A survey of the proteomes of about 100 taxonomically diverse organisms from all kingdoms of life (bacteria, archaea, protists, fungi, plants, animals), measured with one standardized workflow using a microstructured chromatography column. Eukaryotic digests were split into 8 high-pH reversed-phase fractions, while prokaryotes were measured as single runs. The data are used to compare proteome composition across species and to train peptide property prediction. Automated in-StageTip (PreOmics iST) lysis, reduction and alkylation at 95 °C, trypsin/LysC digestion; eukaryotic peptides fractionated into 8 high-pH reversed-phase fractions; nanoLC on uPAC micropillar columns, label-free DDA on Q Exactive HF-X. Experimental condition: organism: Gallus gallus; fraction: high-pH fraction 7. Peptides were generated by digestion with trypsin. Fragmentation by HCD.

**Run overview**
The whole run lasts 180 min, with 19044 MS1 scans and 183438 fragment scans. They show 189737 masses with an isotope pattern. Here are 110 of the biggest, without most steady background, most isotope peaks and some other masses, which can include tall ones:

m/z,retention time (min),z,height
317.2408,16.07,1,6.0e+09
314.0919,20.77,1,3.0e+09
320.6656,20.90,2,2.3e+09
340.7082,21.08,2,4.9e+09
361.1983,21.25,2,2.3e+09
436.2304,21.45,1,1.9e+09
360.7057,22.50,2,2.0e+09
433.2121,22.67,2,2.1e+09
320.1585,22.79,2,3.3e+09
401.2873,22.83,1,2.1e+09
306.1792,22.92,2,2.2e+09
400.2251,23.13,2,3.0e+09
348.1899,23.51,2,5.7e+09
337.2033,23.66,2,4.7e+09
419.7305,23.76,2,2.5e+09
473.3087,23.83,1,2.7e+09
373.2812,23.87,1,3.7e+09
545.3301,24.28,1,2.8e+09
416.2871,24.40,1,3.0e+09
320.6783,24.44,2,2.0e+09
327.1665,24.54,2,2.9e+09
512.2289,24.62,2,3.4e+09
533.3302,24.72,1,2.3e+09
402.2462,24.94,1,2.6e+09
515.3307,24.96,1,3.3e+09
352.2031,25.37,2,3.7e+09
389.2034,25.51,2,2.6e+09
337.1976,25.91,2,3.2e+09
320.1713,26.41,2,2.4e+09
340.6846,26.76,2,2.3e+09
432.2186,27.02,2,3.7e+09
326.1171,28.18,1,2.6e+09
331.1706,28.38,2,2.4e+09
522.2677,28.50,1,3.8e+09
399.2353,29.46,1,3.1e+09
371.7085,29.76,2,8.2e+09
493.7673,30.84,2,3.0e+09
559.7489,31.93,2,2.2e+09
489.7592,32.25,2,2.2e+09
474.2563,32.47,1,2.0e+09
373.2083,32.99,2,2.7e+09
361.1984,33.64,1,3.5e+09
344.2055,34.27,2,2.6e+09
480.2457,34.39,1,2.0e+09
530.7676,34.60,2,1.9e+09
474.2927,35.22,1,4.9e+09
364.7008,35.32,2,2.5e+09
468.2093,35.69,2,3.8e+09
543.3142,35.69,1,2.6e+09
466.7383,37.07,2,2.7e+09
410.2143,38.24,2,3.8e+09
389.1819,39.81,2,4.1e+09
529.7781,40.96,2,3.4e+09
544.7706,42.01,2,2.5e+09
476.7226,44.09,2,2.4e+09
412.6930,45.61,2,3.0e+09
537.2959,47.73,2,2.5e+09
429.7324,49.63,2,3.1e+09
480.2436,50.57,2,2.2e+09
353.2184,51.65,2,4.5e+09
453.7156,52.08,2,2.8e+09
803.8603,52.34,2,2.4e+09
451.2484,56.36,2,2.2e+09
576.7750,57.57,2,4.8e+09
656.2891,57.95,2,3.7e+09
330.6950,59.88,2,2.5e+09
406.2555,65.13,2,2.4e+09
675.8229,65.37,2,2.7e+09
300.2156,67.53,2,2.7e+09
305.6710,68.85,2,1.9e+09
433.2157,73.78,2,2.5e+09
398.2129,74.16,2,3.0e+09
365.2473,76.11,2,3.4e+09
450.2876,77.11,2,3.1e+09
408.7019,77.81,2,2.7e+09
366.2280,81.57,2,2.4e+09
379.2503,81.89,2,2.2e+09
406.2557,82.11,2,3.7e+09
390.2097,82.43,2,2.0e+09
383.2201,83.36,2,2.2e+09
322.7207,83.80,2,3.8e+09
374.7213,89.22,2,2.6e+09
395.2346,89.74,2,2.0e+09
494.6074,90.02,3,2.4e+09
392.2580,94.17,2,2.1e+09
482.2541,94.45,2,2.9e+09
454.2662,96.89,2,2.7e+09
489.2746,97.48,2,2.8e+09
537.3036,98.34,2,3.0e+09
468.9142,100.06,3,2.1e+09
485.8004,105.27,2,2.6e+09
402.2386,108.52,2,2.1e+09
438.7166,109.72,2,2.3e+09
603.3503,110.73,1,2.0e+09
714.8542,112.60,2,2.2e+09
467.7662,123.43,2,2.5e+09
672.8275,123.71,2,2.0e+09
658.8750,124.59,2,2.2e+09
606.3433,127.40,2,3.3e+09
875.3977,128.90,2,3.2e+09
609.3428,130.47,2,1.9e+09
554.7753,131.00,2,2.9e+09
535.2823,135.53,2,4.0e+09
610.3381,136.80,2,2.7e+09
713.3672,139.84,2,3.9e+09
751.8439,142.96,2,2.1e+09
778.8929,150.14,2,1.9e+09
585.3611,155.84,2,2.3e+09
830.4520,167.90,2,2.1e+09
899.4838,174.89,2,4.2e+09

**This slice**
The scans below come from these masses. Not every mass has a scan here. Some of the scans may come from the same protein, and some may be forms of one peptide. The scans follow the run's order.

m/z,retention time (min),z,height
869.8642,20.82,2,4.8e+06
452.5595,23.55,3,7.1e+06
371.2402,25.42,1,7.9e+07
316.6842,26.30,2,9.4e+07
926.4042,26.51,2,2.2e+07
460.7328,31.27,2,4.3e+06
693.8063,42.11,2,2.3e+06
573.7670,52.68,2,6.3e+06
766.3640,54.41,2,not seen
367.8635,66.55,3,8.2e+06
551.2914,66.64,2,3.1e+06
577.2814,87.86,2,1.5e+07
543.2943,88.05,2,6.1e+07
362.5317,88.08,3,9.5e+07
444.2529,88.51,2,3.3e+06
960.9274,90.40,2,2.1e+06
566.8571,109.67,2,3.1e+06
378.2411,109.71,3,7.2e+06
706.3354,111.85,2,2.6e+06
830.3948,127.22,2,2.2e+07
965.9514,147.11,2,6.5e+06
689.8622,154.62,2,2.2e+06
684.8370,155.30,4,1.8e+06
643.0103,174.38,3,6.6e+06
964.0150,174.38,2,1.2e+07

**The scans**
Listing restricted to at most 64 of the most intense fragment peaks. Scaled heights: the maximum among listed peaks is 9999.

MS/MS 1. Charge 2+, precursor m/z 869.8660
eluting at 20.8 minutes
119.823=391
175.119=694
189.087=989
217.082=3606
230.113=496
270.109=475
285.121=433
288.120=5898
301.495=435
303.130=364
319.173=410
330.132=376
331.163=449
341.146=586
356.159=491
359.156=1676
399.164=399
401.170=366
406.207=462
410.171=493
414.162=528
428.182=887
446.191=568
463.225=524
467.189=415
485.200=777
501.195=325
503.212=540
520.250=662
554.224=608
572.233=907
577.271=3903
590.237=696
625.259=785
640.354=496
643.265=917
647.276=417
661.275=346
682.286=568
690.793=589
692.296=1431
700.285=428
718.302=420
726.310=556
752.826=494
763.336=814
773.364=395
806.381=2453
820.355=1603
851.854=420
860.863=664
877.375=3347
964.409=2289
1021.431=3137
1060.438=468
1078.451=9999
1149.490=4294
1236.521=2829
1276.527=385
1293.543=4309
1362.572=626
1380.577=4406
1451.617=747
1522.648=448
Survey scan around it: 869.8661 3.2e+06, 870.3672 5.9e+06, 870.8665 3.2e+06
Ranked matches:
* SEAASGSAGGSGGADGGGSGSR (confidence 0.99)
Protein: Glutaredoxin-related protein 5, mitochondrial (GLRX5, Q5ZK23)
Peak labels: 175.119 (y1), 319.173 (y3), 406.207 (y4), 463.225 (y5), 520.250 (y6), 577.271 (y7), 692.296 (y8), 763.336 (y9), 820.355 (y10), 877.375 (y11), 964.409 (y12), 1021.431 (y13), 1078.451 (y14), 1149.490 (y15), 1236.521 (y16), 1293.543 (y17), 647.276 (y17^2+), 1380.577 (y18), 690.793 (y18^2+), 1451.617 (y19), 726.310 (y19^2+), 1522.648 (y20), 217.082 (b2), 288.120 (b3), 359.156 (b4), 446.191 (b5), 503.212 (b6), 590.237 (b7), 661.275 (b8), 718.302 (b9), 1060.438 (y14-H2O), 1362.572 (y18-H2O), 752.826 (y20-H2O^2+), 270.109 (b3-H2O), 341.146 (b4-H2O), 428.182 (b5-H2O), 485.200 (b6-H2O), 572.233 (b7-H2O), 643.265 (b8-H2O), 700.285 (b9-H2O), 189.087 (a2), 331.163 (a4), 860.863 (precursor-H2O^2+), 230.113 (int AAS), 303.130 (int ASGS)

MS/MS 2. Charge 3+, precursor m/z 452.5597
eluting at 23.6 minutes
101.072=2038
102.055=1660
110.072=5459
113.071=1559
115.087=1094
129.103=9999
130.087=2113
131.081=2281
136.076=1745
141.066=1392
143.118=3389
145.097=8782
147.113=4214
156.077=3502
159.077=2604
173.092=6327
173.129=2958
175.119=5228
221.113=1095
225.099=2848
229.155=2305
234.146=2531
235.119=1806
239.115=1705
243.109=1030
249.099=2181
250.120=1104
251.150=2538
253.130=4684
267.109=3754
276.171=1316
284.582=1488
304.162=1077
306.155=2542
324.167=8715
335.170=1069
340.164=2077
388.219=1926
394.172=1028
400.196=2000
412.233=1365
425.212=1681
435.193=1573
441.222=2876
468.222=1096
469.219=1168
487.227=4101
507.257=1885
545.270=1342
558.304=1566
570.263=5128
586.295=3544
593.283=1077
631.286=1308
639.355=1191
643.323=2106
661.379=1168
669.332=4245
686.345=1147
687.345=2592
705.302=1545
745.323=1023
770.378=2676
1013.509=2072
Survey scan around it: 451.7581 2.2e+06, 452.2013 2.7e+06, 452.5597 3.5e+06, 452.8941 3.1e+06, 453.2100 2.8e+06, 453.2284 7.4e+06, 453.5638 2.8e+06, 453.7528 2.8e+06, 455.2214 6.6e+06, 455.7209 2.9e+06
Ranked matches:
* RNESVTVEHER (confidence 0.99)
Protein: Lysophosphatidylserine lipase ABHD12 (ABHD12, Q5ZIN0)
Peak labels: 175.119 (y1), 304.162 (y2), 441.222 (y3), 221.113 (y3^2+), 570.263 (y4), 669.332 (y5), 335.170 (y5^2+), 770.378 (y6), 400.196 (b3), 487.227 (b4), 586.295 (b5), 687.345 (b6), 469.219 (b4-H2O), 558.304 (a5), 102.055 (imm(E)), 110.072 (imm(H))

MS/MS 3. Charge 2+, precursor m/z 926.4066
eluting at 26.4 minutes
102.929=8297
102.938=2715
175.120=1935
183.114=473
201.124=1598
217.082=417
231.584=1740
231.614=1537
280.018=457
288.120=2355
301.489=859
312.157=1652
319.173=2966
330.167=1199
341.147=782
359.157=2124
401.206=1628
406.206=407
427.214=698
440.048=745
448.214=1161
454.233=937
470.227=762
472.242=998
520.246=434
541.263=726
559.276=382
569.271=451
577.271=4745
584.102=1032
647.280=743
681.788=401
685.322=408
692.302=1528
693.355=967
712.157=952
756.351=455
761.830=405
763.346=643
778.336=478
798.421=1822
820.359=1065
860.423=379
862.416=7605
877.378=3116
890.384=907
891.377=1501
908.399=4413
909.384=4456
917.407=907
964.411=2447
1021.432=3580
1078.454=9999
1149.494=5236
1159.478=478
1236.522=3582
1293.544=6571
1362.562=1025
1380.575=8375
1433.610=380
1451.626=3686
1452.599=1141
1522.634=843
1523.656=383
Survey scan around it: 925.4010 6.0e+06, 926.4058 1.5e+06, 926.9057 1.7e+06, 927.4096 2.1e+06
Compared with scan 1, the neutral mass is about 113.08 Da heavier. Recurring here: that scan's y13, y14, y15, y16, y17, y17^2+, y18 and y19. Moved by the same mass: scan 1's b2 to 330.167 (b3 here), b3 to 401.206 (b4 here), b4 to 472.242 (b5 here), b5 to 559.276 (b6 here).
Ranked matches:
* LSEAASGSAGGSGGADGGGSGSR (confidence 0.99)
Protein: Glutaredoxin-related protein 5, mitochondrial (GLRX5, Q5ZK23)
Peak labels: 175.120 (y1), 319.173 (y3), 406.206 (y4), 520.246 (y6), 577.271 (y7), 692.302 (y8), 820.359 (y10), 877.378 (y11), 964.411 (y12), 1021.432 (y13), 1078.454 (y14), 1149.494 (y15), 1236.522 (y16), 1293.544 (y17), 647.280 (y17^2+), 1380.575 (y18), 1451.626 (y19), 761.830 (y20^2+), 201.124 (b2), 330.167 (b3), 401.206 (b4), 472.242 (b5), 559.276 (b6), 1362.562 (y18-H2O), 681.788 (y18-H2O^2+), 1433.610 (y19-H2O), 183.114 (b2-H2O), 312.157 (b3-H2O), 454.233 (b5-H2O), 541.263 (b6-H2O), 685.322 (b8-H2O), 756.351 (b9-H2O), 917.407 (precursor-H2O^2+), 217.082 (int SE), 288.120 (int SEA), 359.157 (int SEAA)

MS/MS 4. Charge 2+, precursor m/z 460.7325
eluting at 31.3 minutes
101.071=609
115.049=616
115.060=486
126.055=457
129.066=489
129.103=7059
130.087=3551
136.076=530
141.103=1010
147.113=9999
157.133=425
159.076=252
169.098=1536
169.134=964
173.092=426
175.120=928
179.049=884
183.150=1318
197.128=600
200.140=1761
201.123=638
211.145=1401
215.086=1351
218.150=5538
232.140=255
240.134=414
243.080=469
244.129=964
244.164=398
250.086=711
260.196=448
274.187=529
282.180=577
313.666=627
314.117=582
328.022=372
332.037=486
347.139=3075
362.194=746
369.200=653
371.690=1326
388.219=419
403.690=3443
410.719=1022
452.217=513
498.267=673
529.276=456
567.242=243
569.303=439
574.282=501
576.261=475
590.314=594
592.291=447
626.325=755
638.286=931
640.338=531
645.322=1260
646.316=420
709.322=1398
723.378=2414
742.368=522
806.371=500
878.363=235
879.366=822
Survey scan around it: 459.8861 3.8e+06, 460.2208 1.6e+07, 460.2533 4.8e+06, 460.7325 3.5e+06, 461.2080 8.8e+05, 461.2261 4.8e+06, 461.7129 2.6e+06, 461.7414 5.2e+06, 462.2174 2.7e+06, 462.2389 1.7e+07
Ranked matches:
* LPAADTGM[Oxidation]K selected as M+1 (confidence 0.98)
Protein: Lysophosphatidylserine lipase ABHD12 (ABHD12, Q5ZIN0)
Peak labels: 147.113 (y1), 452.217 (y4), 567.242 (y5), 638.286 (y6), 709.322 (y7), 806.371 (y8), 403.690 (y8^2+), 211.145 (b2), 282.180 (b3), 569.303 (b6), 626.325 (b7), 129.103 (y1-H2O), 130.087 (y1-NH3), 388.219 (y4-CH4SO), 574.282 (y6-CH4SO), 645.322 (y7-CH4SO), 371.690 (y8-CH4SO^2+), 183.150 (a2), 240.134 (int PAA)

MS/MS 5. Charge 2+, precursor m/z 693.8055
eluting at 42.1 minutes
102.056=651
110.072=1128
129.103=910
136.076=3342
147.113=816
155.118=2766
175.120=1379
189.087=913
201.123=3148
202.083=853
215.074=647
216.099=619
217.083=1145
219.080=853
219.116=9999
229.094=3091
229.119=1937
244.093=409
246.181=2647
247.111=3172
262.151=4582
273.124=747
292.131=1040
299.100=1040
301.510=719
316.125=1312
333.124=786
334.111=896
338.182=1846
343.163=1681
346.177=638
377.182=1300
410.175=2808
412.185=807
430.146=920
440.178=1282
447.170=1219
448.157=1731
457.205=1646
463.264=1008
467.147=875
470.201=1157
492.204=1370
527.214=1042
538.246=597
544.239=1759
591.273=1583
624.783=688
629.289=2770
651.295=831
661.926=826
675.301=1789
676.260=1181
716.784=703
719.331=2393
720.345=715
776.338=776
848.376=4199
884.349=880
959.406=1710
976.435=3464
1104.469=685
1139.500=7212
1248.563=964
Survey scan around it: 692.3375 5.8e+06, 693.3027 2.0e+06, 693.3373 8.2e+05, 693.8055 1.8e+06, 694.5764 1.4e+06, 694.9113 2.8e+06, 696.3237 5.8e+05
Ranked matches:
* M[Oxidation]VYQEQVDDSR selected as M+1 (confidence 0.99)
Protein: Interferon regulatory factor 3 (IRF3, Q90643)
Peak labels: 175.120 (y1), 262.151 (y2), 377.182 (y3), 492.204 (y4), 591.273 (y5), 719.331 (y6), 848.376 (y7), 976.435 (y8), 1139.500 (y9), 247.111 (b2), 410.175 (b3), 959.406 (y8-NH3), 346.177 (b3-CH4SO), 219.116 (a2), 292.131 (int YQ), 343.163 (int QVD), 102.056 (imm(E)), 136.076 (imm(Y))

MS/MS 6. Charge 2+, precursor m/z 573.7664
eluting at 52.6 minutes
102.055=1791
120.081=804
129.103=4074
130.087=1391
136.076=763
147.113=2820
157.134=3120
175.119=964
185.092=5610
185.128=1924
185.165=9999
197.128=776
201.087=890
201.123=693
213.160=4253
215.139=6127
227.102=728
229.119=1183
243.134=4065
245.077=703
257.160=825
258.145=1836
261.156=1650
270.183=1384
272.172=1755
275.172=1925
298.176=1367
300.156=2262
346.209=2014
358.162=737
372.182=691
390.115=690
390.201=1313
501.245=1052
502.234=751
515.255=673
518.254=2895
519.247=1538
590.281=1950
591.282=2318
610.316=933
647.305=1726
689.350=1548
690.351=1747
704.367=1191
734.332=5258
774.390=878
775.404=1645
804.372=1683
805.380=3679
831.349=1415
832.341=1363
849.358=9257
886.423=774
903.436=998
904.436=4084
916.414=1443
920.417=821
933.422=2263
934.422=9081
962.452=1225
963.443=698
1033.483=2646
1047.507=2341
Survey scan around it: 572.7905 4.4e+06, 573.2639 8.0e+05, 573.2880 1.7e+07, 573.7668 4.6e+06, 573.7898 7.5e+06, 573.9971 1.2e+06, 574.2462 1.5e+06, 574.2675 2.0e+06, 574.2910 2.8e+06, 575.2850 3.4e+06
Ranked matches:
* [Acetyl]-AALDSEGDAQK (confidence 0.99)
Protein: Interferon regulatory factor 3 (IRF3, Q90643)
Peak labels: 147.113 (y1), 275.172 (y2), 346.209 (y3), 518.254 (y5), 647.305 (y6), 734.332 (y7), 849.358 (y8), 962.452 (y9), 1033.483 (y10), 185.092 (b2), 298.176 (b3), 129.103 (y1-H2O), 130.087 (y1-NH3), 257.160 (y2-H2O), 258.145 (y2-NH3), 831.349 (y8-H2O), 832.341 (y8-NH3), 270.183 (a3), 300.156 (int ALD), 102.055 (imm(E))

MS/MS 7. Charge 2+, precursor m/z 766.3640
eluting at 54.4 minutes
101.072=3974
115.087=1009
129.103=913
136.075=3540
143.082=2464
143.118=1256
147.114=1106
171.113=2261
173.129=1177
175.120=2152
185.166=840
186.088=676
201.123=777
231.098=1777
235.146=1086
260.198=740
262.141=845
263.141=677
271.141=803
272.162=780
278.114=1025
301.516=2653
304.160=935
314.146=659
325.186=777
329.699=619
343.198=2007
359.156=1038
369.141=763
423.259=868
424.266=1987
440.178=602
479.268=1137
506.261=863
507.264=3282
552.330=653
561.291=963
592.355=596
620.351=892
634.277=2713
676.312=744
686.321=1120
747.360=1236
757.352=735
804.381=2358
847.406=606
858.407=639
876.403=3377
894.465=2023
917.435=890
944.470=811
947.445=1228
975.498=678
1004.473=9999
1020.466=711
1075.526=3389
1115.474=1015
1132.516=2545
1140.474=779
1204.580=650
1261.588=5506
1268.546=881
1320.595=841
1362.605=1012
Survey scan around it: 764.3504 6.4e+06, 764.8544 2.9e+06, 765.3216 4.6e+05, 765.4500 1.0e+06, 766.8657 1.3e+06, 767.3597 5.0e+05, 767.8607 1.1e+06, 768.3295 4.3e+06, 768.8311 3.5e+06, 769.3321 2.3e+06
Ranked matches:
* AAQGEASIQDEAVDK (confidence 0.99)
Protein: Glucosidase alpha, neutral C (GANC, A0A8V0ZAD7)
Peak labels: 147.114 (y1), 262.141 (y2), 561.291 (y5), 676.312 (y6), 804.381 (y7), 1004.473 (y9), 1075.526 (y10), 1204.580 (y11), 1261.588 (y12), 143.082 (b2), 271.141 (b3), 129.103 (y1-H2O), 343.198 (y3-H2O), 686.321 (y13-H2O^2+), 440.178 (b5-NH3), 115.087 (a2), 757.352 (precursor-H2O^2+), 272.162 (int ASI), 101.072 (imm(Q))

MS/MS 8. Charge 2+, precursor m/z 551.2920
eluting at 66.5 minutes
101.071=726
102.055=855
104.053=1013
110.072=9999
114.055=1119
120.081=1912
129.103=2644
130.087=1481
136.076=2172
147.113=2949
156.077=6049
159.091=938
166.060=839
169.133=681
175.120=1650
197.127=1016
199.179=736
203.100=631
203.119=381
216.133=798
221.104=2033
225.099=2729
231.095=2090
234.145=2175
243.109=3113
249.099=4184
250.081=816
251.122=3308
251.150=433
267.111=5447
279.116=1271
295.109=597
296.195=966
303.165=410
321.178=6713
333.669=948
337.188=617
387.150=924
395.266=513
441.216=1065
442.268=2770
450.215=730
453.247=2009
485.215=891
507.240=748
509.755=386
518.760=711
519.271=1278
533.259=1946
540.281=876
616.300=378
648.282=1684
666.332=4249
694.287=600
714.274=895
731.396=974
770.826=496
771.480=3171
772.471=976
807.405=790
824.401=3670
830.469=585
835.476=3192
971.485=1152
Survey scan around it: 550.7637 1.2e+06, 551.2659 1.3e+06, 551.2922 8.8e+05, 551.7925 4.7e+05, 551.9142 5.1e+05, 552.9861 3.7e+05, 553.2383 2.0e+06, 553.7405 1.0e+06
Ranked matches:
* EHPVVVFM[Oxidation]K (confidence 0.99)
Protein: Glutaredoxin-related protein 5, mitochondrial (GLRX5, Q5ZK23)
Peak labels: 147.113 (y1), 441.216 (y3), 540.281 (y4), 835.476 (y7), 267.111 (b2), 129.103 (y1-H2O), 130.087 (y1-NH3), 771.480 (y7-CH4SO), 249.099 (b2-H2O), 102.055 (a1), 296.195 (int PVV), 395.266 (int PVVV), 104.053 (imm(M)), 110.072 (imm(H)), 120.081 (imm(F))

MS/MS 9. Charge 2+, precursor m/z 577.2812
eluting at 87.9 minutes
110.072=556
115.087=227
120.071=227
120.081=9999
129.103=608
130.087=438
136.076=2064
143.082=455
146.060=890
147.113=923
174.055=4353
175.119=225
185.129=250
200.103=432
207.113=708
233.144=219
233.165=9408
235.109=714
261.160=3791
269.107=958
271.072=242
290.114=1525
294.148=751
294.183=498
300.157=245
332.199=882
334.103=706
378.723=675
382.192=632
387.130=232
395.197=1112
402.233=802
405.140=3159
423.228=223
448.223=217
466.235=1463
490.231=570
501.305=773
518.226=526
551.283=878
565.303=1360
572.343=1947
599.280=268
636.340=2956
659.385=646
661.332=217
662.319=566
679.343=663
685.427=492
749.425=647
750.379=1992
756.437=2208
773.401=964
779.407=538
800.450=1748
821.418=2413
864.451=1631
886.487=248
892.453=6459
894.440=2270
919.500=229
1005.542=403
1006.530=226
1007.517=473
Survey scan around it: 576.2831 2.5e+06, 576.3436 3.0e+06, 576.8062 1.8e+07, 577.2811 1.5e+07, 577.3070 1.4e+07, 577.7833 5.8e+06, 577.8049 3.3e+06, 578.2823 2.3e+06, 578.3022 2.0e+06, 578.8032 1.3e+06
Ranked matches: no reliable match
Seems to contain ions of: FLAAAQQEFK, charge 2, m/z 576.81; its peaks: 147.113 (y1), 261.160 (b2), 294.183 (y2), 332.199 (b3), 551.283 (y4), 679.343 (y5), 750.379 (y6), 821.418 (y7), 892.453 (y8), 1005.542 (y9)

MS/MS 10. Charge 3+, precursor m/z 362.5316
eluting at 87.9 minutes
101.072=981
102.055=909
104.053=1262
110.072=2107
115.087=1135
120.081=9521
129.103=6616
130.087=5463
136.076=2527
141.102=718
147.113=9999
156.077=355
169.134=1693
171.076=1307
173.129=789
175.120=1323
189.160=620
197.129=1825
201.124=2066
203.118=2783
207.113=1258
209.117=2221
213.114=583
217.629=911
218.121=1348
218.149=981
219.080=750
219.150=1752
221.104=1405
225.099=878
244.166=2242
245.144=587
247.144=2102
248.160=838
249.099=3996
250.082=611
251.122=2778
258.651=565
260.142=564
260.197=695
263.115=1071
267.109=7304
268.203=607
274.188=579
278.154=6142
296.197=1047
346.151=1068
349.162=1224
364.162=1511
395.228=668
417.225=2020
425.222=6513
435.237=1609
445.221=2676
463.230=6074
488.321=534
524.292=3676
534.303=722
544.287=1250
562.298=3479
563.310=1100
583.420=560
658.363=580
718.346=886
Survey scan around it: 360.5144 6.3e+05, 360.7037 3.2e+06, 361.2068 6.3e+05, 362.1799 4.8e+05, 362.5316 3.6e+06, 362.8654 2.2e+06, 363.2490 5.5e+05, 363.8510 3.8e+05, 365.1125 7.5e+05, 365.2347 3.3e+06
Compared with scan 8, the neutral mass is about 16.00 Da lighter. The peaks in common include scan 8's b2 and y1. Shifted by that mass: that scan's y3 to 425.222, y4 to 524.292.
Ranked matches:
* EHPVVVFMK (confidence 0.99)
Protein: Glutaredoxin-related protein 5, mitochondrial (GLRX5, Q5ZK23)
Peak labels: 147.113 (y1), 278.154 (y2), 425.222 (y3), 213.114 (y3^2+), 524.292 (y4), 267.109 (b2), 364.162 (b3), 463.230 (b4), 562.298 (b5), 129.103 (y1-H2O), 130.087 (y1-NH3), 260.142 (y2-H2O), 249.099 (b2-H2O), 346.151 (b3-H2O), 445.221 (b4-H2O), 544.287 (b5-H2O), 102.055 (a1), 435.237 (a4), 534.303 (a5), 169.134 (int PV-CO), 197.129 (int PV), 219.150 (int VF-CO), 247.144 (int VF), 296.197 (int PVV), 104.053 (imm(M)), 110.072 (imm(H)), 120.081 (imm(F))

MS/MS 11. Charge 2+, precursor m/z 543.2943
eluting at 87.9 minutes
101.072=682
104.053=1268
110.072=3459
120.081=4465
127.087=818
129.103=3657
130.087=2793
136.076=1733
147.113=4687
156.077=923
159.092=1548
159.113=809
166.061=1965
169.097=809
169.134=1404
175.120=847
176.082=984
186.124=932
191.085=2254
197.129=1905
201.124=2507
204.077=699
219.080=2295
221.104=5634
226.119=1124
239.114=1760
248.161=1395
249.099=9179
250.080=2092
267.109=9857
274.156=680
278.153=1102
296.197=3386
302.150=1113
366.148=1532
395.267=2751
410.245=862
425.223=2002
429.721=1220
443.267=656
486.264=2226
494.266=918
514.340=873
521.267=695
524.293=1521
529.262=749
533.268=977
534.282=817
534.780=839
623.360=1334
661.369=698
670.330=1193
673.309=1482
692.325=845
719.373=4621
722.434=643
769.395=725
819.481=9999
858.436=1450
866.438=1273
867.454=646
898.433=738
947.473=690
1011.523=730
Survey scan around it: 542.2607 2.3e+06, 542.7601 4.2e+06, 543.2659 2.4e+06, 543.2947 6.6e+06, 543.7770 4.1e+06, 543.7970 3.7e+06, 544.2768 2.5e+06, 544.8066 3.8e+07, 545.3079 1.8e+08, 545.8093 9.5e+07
The same neutral mass as scan 10, in a different charge state and at about the same time. Shared peaks include that scan's b2, y1, y2, y3 and y4.
Ranked matches:
* EHPVVVFMK (confidence 0.99)
Protein: Glutaredoxin-related protein 5, mitochondrial (GLRX5, Q5ZK23)
Peak labels: 147.113 (y1), 278.153 (y2), 425.223 (y3), 524.293 (y4), 623.360 (y5), 722.434 (y6), 819.481 (y7), 410.245 (y7^2+), 267.109 (b2), 661.369 (b6), 129.103 (y1-H2O), 130.087 (y1-NH3), 249.099 (b2-H2O), 239.114 (a2), 534.780 (precursor-NH3^2+), 169.134 (int PV-CO), 197.129 (int PV), 296.197 (int PVV), 395.267 (int PVVV), 104.053 (imm(M)), 110.072 (imm(H)), 120.081 (imm(F))
Probable co-eluting peptide: VSGGWELEVHGTEAR, charge 3, m/z 542.93; its peaks: 175.120 (y1), 533.268 (y5), 670.330 (y6), 769.395 (y7), 898.433 (y8), 1011.523 (y9)

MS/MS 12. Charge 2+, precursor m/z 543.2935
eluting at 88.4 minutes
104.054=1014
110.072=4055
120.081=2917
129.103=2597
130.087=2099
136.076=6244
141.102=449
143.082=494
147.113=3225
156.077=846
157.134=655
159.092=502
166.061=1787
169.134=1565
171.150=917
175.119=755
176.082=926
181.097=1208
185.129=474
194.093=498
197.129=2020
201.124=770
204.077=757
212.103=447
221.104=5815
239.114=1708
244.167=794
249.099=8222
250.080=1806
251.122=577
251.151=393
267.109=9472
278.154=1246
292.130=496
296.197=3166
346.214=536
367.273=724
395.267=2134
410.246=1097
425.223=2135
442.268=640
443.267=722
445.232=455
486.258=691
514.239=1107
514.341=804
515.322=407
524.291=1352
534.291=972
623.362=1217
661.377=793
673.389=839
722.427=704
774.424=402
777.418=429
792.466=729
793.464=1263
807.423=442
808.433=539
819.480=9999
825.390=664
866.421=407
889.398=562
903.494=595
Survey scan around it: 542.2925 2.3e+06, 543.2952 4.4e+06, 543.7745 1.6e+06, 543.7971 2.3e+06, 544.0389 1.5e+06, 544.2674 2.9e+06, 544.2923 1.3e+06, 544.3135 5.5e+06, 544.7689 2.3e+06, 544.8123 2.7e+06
The same neutral mass as scan 10, at another charge. The peaks in common include that scan's b2, y1, y2, y3 and y4.
Ranked matches:
* EHPVVVFMK (confidence 0.99)
Protein: Glutaredoxin-related protein 5, mitochondrial (GLRX5, Q5ZK23)
Peak labels: 147.113 (y1), 278.154 (y2), 425.223 (y3), 524.291 (y4), 623.362 (y5), 722.427 (y6), 819.480 (y7), 410.246 (y7^2+), 267.109 (b2), 808.433 (b7), 129.103 (y1-H2O), 130.087 (y1-NH3), 249.099 (b2-H2O), 239.114 (a2), 534.291 (precursor-H2O^2+), 169.134 (int PV-CO), 197.129 (int PV), 296.197 (int PVV), 346.214 (int VVF), 395.267 (int PVVV), 104.054 (imm(M)), 110.072 (imm(H)), 120.081 (imm(F))

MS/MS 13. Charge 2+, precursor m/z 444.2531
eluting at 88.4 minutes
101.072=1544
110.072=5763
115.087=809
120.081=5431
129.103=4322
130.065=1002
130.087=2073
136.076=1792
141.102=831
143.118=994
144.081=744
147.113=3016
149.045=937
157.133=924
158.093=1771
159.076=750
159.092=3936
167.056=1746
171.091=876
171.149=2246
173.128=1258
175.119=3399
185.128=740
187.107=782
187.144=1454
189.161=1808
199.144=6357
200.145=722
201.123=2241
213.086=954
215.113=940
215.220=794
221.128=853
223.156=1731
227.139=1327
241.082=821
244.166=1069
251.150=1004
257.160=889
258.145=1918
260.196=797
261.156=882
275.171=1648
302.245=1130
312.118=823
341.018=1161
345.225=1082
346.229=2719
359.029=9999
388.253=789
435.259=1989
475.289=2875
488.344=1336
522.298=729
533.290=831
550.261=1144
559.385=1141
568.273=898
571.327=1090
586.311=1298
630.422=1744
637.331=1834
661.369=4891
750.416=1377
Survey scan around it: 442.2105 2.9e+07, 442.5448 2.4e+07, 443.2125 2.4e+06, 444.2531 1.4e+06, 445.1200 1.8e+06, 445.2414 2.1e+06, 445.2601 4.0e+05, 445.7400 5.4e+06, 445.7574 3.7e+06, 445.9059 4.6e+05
Ranked matches: unassigned

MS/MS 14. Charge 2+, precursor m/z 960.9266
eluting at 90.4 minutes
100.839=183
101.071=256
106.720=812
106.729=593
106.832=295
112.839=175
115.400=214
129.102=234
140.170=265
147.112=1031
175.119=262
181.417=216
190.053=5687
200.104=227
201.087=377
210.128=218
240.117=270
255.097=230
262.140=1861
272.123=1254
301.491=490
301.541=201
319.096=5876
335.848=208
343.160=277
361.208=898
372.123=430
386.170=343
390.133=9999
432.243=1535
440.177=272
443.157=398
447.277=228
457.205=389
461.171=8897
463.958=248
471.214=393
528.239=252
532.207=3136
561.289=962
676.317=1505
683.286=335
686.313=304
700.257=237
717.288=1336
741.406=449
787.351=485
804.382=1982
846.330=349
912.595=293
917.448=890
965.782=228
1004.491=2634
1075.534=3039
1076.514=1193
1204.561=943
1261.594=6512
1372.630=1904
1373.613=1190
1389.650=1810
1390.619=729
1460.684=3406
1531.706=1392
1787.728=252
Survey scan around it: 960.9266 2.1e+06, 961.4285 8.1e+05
Relative to scan 7, this peptide measures about 389.13 Da heavier. Recurring here: that scan's y2, y5, y6, y7, y9, y10, y11 and y12. Moved by the same mass: scan 7's b2 to 532.207 (b5 here).
Ranked matches:
* [Acetyl]-M[Oxidation]EAAAQGEASIQDEAVDK (confidence 0.99)
Protein: Glucosidase alpha, neutral C (GANC, A0A8V0ZAD7)
Peak labels: 147.112 (y1), 262.140 (y2), 361.208 (y3), 432.243 (y4), 561.289 (y5), 676.317 (y6), 804.382 (y7), 917.448 (y8), 1004.491 (y9), 1075.534 (y10), 1204.561 (y11), 1261.594 (y12), 1389.650 (y13), 1460.684 (y14), 190.053 (b1), 319.096 (b2), 390.133 (b3), 461.171 (b4), 532.207 (b5), 717.288 (b7), 846.330 (b8), 129.102 (y1-H2O), 787.351 (y7-NH3), 1372.630 (y13-NH3), 255.097 (b2-CH4SO), 372.123 (b3-H2O), 443.157 (b4-H2O), 700.257 (b7-NH3), 200.104 (int AQ), 201.087 (int EA), 272.123 (int EAA), 343.160 (int EAAA), 386.170 (int AQGE), 101.071 (imm(Q))

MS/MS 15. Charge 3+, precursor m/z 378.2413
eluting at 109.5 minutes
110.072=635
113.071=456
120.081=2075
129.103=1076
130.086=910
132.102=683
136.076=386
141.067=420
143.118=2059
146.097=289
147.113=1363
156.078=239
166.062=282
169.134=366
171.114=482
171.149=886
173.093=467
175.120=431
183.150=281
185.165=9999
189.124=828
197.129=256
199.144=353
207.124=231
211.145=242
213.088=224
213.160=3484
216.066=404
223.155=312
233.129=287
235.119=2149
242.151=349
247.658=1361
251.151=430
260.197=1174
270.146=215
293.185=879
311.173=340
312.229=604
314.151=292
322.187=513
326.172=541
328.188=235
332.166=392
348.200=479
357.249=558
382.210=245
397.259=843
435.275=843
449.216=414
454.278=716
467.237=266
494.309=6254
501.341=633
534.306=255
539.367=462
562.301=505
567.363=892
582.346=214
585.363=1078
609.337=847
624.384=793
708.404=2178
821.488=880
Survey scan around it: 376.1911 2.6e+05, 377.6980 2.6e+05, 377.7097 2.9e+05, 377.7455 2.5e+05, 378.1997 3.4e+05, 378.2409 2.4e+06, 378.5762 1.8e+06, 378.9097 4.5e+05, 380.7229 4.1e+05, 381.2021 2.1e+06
Ranked matches:
* LVVIVDPHIK (confidence 0.99)
Protein: Glucosidase alpha, neutral C (GANC, A0A8V0ZAD7)
Peak labels: 147.113 (y1), 260.197 (y2), 397.259 (y3), 494.309 (y4), 247.658 (y4^2+), 609.337 (y5), 708.404 (y6), 821.488 (y7), 213.160 (b2), 312.229 (b3), 129.103 (y1-H2O), 130.086 (y1-NH3), 185.165 (a2), 171.149 (int VV-CO), 199.144 (int VV), 207.124 (int PH-CO), 213.088 (int DP), 223.155 (int HI-CO), 235.119 (int PH), 251.151 (int HI), 328.188 (int IVD), 449.216 (int VDPH), 110.072 (imm(H))

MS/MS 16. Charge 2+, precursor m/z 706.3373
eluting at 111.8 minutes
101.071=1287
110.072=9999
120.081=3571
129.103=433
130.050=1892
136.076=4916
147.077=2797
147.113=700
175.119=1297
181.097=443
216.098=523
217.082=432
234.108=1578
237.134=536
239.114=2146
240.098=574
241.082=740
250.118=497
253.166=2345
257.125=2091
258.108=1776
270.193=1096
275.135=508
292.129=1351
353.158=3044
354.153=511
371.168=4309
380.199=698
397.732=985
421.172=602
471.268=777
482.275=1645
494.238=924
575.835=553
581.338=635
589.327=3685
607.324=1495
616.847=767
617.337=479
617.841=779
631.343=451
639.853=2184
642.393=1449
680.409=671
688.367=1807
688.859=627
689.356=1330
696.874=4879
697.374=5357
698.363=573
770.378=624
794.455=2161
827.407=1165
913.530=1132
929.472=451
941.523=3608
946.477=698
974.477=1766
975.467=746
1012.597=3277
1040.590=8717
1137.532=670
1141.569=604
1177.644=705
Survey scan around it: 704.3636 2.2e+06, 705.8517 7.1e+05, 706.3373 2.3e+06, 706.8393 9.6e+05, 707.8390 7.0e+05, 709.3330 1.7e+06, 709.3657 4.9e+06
Ranked matches:
* ELHNLYGFYQQ (confidence 0.55)
* LEHNLYGFYQQ (confidence 0.40)
The order of two neighbouring residues is in doubt.
Protein: Glucosidase alpha, neutral C (GANC, A0A8V0ZAD7), if the peptide is right
Peak labels (top candidate): 147.077 (y1), 275.135 (y2), 380.199 (b3), 494.238 (b4), 607.324 (b5), 770.378 (b6), 827.407 (b7), 974.477 (b8), 1137.532 (b9), 130.050 (y1-NH3), 257.125 (y2-H2O), 258.108 (y2-NH3), 421.172 (y3-NH3), 946.477 (a8), 101.071 (imm(Q)), 110.072 (imm(H)), 120.081 (imm(F)), 136.076 (imm(Y))

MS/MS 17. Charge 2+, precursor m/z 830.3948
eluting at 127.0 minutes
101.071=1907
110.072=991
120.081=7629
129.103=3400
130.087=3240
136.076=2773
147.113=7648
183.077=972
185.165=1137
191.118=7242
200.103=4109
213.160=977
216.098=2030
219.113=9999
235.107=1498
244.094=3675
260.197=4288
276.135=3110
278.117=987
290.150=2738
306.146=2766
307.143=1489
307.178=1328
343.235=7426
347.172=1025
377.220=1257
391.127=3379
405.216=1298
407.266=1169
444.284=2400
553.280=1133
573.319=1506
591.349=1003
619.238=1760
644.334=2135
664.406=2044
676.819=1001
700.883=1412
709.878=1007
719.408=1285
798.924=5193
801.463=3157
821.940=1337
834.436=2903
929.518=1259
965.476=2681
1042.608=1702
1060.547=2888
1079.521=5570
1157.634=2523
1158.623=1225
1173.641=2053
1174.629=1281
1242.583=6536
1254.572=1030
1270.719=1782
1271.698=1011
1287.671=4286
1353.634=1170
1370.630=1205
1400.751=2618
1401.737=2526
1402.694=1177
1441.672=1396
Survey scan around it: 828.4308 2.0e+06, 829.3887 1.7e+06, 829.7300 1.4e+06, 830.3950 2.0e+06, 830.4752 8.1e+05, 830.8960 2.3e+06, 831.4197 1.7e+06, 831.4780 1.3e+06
Ranked matches: none found

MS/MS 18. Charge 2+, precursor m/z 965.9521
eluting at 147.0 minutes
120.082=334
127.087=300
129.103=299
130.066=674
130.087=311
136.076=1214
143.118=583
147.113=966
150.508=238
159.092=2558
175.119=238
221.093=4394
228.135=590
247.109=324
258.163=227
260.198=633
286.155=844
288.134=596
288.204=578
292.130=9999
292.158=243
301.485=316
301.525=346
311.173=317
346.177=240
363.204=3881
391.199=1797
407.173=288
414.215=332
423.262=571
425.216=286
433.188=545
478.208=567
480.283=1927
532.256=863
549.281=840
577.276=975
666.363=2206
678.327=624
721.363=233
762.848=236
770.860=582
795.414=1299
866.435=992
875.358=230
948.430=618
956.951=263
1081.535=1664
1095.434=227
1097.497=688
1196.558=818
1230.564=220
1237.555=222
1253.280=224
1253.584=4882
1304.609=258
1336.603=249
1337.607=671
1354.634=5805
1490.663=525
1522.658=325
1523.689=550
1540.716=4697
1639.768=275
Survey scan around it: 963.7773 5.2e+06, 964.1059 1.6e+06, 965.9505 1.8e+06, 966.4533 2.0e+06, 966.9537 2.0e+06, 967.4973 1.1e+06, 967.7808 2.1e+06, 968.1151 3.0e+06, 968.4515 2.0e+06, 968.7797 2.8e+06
Ranked matches:
* YGAVWTGDNTAEWGYLK (confidence 0.99)
Protein: Glucosidase alpha, neutral C (GANC, A0A8V0ZAD7)
Peak labels: 147.113 (y1), 260.198 (y2), 423.262 (y3), 480.283 (y4), 666.363 (y5), 795.414 (y6), 866.435 (y7), 1081.535 (y9), 1196.558 (y10), 1253.584 (y11), 1354.634 (y12), 1540.716 (y13), 770.860 (y13^2+), 1639.768 (y14), 221.093 (b2), 292.130 (b3), 391.199 (b4), 577.276 (b5), 678.327 (b6), 129.103 (y1-H2O), 130.087 (y1-NH3), 1337.607 (y12-NH3), 1523.689 (y13-NH3), 363.204 (a4), 549.281 (a5), 956.951 (precursor-H2O^2+), 228.135 (int GAV), 258.163 (int VW-CO), 286.155 (int VW), 288.134 (int WT), 407.173 (int WGY), 414.215 (int GAVW), 136.076 (imm(Y)), 159.092 (imm(W))

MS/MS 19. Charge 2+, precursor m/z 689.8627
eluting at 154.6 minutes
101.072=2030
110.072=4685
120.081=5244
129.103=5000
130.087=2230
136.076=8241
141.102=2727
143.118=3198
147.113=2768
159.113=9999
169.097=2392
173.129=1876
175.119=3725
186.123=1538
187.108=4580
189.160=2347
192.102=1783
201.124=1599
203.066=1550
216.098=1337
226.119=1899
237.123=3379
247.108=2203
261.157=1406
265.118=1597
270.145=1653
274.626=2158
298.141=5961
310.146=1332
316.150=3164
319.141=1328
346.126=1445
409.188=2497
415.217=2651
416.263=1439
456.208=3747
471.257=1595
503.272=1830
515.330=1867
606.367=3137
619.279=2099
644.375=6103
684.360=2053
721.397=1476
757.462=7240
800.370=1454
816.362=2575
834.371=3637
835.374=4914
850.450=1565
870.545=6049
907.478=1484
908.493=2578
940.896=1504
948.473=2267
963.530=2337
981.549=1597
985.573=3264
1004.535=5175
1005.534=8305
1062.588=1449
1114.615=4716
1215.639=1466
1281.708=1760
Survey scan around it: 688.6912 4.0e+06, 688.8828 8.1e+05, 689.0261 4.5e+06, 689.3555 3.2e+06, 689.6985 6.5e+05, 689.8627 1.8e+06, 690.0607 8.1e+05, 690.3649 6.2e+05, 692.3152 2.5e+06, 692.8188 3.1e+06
Ranked matches:
* YTEDLLEVAGLR (confidence 0.99)
Protein: Interferon regulatory factor 3 (IRF3, Q90643)
Peak labels: 175.119 (y1), 416.263 (y4), 515.330 (y5), 644.375 (y6), 757.462 (y7), 870.545 (y8), 985.573 (y9), 1114.615 (y10), 265.118 (b2), 247.108 (b2-H2O), 237.123 (a2), 346.126 (int TED), 136.076 (imm(Y))

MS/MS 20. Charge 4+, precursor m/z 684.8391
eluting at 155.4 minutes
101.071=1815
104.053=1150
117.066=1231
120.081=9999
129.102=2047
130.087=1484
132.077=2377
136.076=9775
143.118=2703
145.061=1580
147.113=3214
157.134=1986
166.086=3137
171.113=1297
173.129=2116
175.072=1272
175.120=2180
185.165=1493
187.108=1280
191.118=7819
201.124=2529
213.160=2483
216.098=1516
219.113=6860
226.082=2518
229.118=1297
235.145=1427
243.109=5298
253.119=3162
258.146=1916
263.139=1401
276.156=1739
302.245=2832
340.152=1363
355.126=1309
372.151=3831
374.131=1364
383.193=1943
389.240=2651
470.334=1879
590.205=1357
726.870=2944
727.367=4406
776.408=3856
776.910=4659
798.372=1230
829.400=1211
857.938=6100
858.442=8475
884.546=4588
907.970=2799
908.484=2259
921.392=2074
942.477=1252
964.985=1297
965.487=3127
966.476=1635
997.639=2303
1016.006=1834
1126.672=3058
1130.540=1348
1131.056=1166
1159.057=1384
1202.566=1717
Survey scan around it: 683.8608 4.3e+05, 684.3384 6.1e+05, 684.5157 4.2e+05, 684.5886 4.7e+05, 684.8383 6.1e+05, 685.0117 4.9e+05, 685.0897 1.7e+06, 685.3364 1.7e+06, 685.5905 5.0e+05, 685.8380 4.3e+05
Ranked matches: unknown

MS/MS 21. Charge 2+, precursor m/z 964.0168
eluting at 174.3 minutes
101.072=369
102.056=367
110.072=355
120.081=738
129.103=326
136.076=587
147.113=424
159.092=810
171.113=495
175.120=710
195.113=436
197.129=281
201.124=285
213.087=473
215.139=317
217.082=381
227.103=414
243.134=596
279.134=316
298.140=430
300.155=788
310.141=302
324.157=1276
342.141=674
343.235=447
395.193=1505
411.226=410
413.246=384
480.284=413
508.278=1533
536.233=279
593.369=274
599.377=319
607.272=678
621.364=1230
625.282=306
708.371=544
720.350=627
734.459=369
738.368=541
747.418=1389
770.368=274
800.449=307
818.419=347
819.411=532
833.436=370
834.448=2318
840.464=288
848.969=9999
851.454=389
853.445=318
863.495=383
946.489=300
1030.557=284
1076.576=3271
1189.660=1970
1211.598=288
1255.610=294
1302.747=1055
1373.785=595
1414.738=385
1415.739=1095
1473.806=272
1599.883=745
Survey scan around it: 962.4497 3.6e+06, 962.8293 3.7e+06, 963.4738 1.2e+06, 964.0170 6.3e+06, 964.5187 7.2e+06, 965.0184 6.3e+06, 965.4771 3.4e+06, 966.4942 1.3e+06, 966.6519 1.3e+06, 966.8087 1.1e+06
Ranked matches:
* ETPPEALILESPFTNIR (confidence 0.99)
Protein: Lysophosphatidylserine lipase ABHD12 (ABHD12, Q5ZIN0)
Peak labels: 175.120 (y1), 747.418 (y6), 834.448 (y7), 1076.576 (y9), 1189.660 (y10), 1302.747 (y11), 1373.785 (y12), 1599.883 (y14), 800.449 (y14^2+), 848.969 (y15^2+), 625.282 (b6), 738.368 (b7), 851.454 (b8), 840.464 (y15-NH3^2+), 213.087 (b2-H2O), 310.141 (b3-H2O), 536.233 (b5-H2O), 607.272 (b6-H2O), 833.436 (b8-H2O), 102.056 (a1), 300.155 (a3), 195.113 (int PP), 215.139 (int LE-CO), 217.082 (int ES), 227.103 (int PE), 243.134 (int LE), 298.140 (int PEA), 324.157 (int PPE), 395.193 (int PPEA), 411.226 (int PEAL), 508.278 (int PPEAL), 621.364 (int PPEALI), 120.081 (imm(F))

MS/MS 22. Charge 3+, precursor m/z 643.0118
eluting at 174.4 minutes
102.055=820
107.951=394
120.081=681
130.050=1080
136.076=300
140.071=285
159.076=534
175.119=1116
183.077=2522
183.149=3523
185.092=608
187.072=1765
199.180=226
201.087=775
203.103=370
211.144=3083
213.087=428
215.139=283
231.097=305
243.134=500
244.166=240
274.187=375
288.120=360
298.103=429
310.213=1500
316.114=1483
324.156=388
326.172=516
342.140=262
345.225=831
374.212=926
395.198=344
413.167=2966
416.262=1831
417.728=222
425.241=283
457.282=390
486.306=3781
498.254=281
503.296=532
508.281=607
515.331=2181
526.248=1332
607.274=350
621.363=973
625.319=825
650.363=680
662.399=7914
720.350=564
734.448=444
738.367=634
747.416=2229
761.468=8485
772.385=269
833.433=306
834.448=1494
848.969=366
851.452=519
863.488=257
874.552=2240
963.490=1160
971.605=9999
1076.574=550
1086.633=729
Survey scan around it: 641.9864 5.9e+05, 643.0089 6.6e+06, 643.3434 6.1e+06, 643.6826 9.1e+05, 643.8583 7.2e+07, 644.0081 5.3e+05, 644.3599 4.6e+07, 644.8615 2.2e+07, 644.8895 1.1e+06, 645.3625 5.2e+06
The same neutral mass as scan 21, in a different charge state and at about the same time. Recurring here: scan 21's b7, b8, y1, y6, y7, y9 and y15^2+.
Ranked matches:
* ETPPEALILESPFTNIR (confidence 0.99)
Protein: Lysophosphatidylserine lipase ABHD12 (ABHD12, Q5ZIN0)
Peak labels: 175.119 (y1), 503.296 (y4), 650.363 (y5), 747.416 (y6), 374.212 (y6^2+), 834.448 (y7), 417.728 (y7^2+), 963.490 (y8), 1076.574 (y9), 848.969 (y15^2+), 231.097 (b2), 738.367 (b7), 851.452 (b8), 213.087 (b2-H2O), 607.274 (b6-H2O), 720.350 (b7-H2O), 102.055 (a1), 203.103 (a2), 120.081 (imm(F))

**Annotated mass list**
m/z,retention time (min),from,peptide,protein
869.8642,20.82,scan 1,SEAASGSAGGSGGADGGGSGSR,GLRX5
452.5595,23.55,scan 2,RNESVTVEHER,ABHD12
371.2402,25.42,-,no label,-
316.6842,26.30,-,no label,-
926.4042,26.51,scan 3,LSEAASGSAGGSGGADGGGSGSR,GLRX5
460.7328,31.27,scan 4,LPAADTGM[Oxidation]K selected as M+1,ABHD12
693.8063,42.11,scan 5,M[Oxidation]VYQEQVDDSR selected as M+1,IRF3
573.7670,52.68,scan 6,[Acetyl]-AALDSEGDAQK,IRF3
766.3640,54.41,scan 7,AAQGEASIQDEAVDK,GANC
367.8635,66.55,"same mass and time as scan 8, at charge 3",EHPVVVFM[Oxidation]K,GLRX5
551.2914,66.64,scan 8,EHPVVVFM[Oxidation]K,GLRX5
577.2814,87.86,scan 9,no label,-
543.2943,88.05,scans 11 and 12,EHPVVVFMK,GLRX5
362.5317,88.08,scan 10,EHPVVVFMK,GLRX5
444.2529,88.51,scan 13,no label,-
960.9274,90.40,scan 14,[Acetyl]-M[Oxidation]EAAAQGEASIQDEAVDK,GANC
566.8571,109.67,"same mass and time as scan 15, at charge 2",LVVIVDPHIK,GANC
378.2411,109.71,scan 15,LVVIVDPHIK,GANC
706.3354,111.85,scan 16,ELHNLYGFYQQ (uncertain),"GANC, if the peptide is right"
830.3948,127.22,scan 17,no label,-
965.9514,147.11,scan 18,YGAVWTGDNTAEWGYLK,GANC
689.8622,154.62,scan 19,YTEDLLEVAGLR,IRF3
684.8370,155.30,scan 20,no label,-
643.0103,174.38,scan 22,ETPPEALILESPFTNIR,ABHD12
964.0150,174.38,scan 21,ETPPEALILESPFTNIR,ABHD12

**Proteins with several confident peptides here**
- Scans 1, 3, 8, 10, 11 and 12: 3 peptides of Glutaredoxin-related protein 5, mitochondrial (GLRX5, Q5ZK23). These scans cover residues 25-47 and 56-64 of its 162 residues.
- Scans 2, 4, 21 and 22: 3 peptides of Lysophosphatidylserine lipase ABHD12 (ABHD12, Q5ZIN0). These scans cover residues 4-14, 34-42 and 246-262 of its 381 residues.
- Scans 5, 6 and 19: 3 peptides of Interferon regulatory factor 3 (IRF3, Q90643). These scans cover residues 2-12, 296-306 and 340-351 of its 491 residues.
- Scans 7, 14, 15 and 18: 4 peptides of Glucosidase alpha, neutral C (GANC, A0A8V0ZAD7). These scans cover residues 1-18, 432-441 and 580-596 of its 876 residues. Scan 16 may belong here too.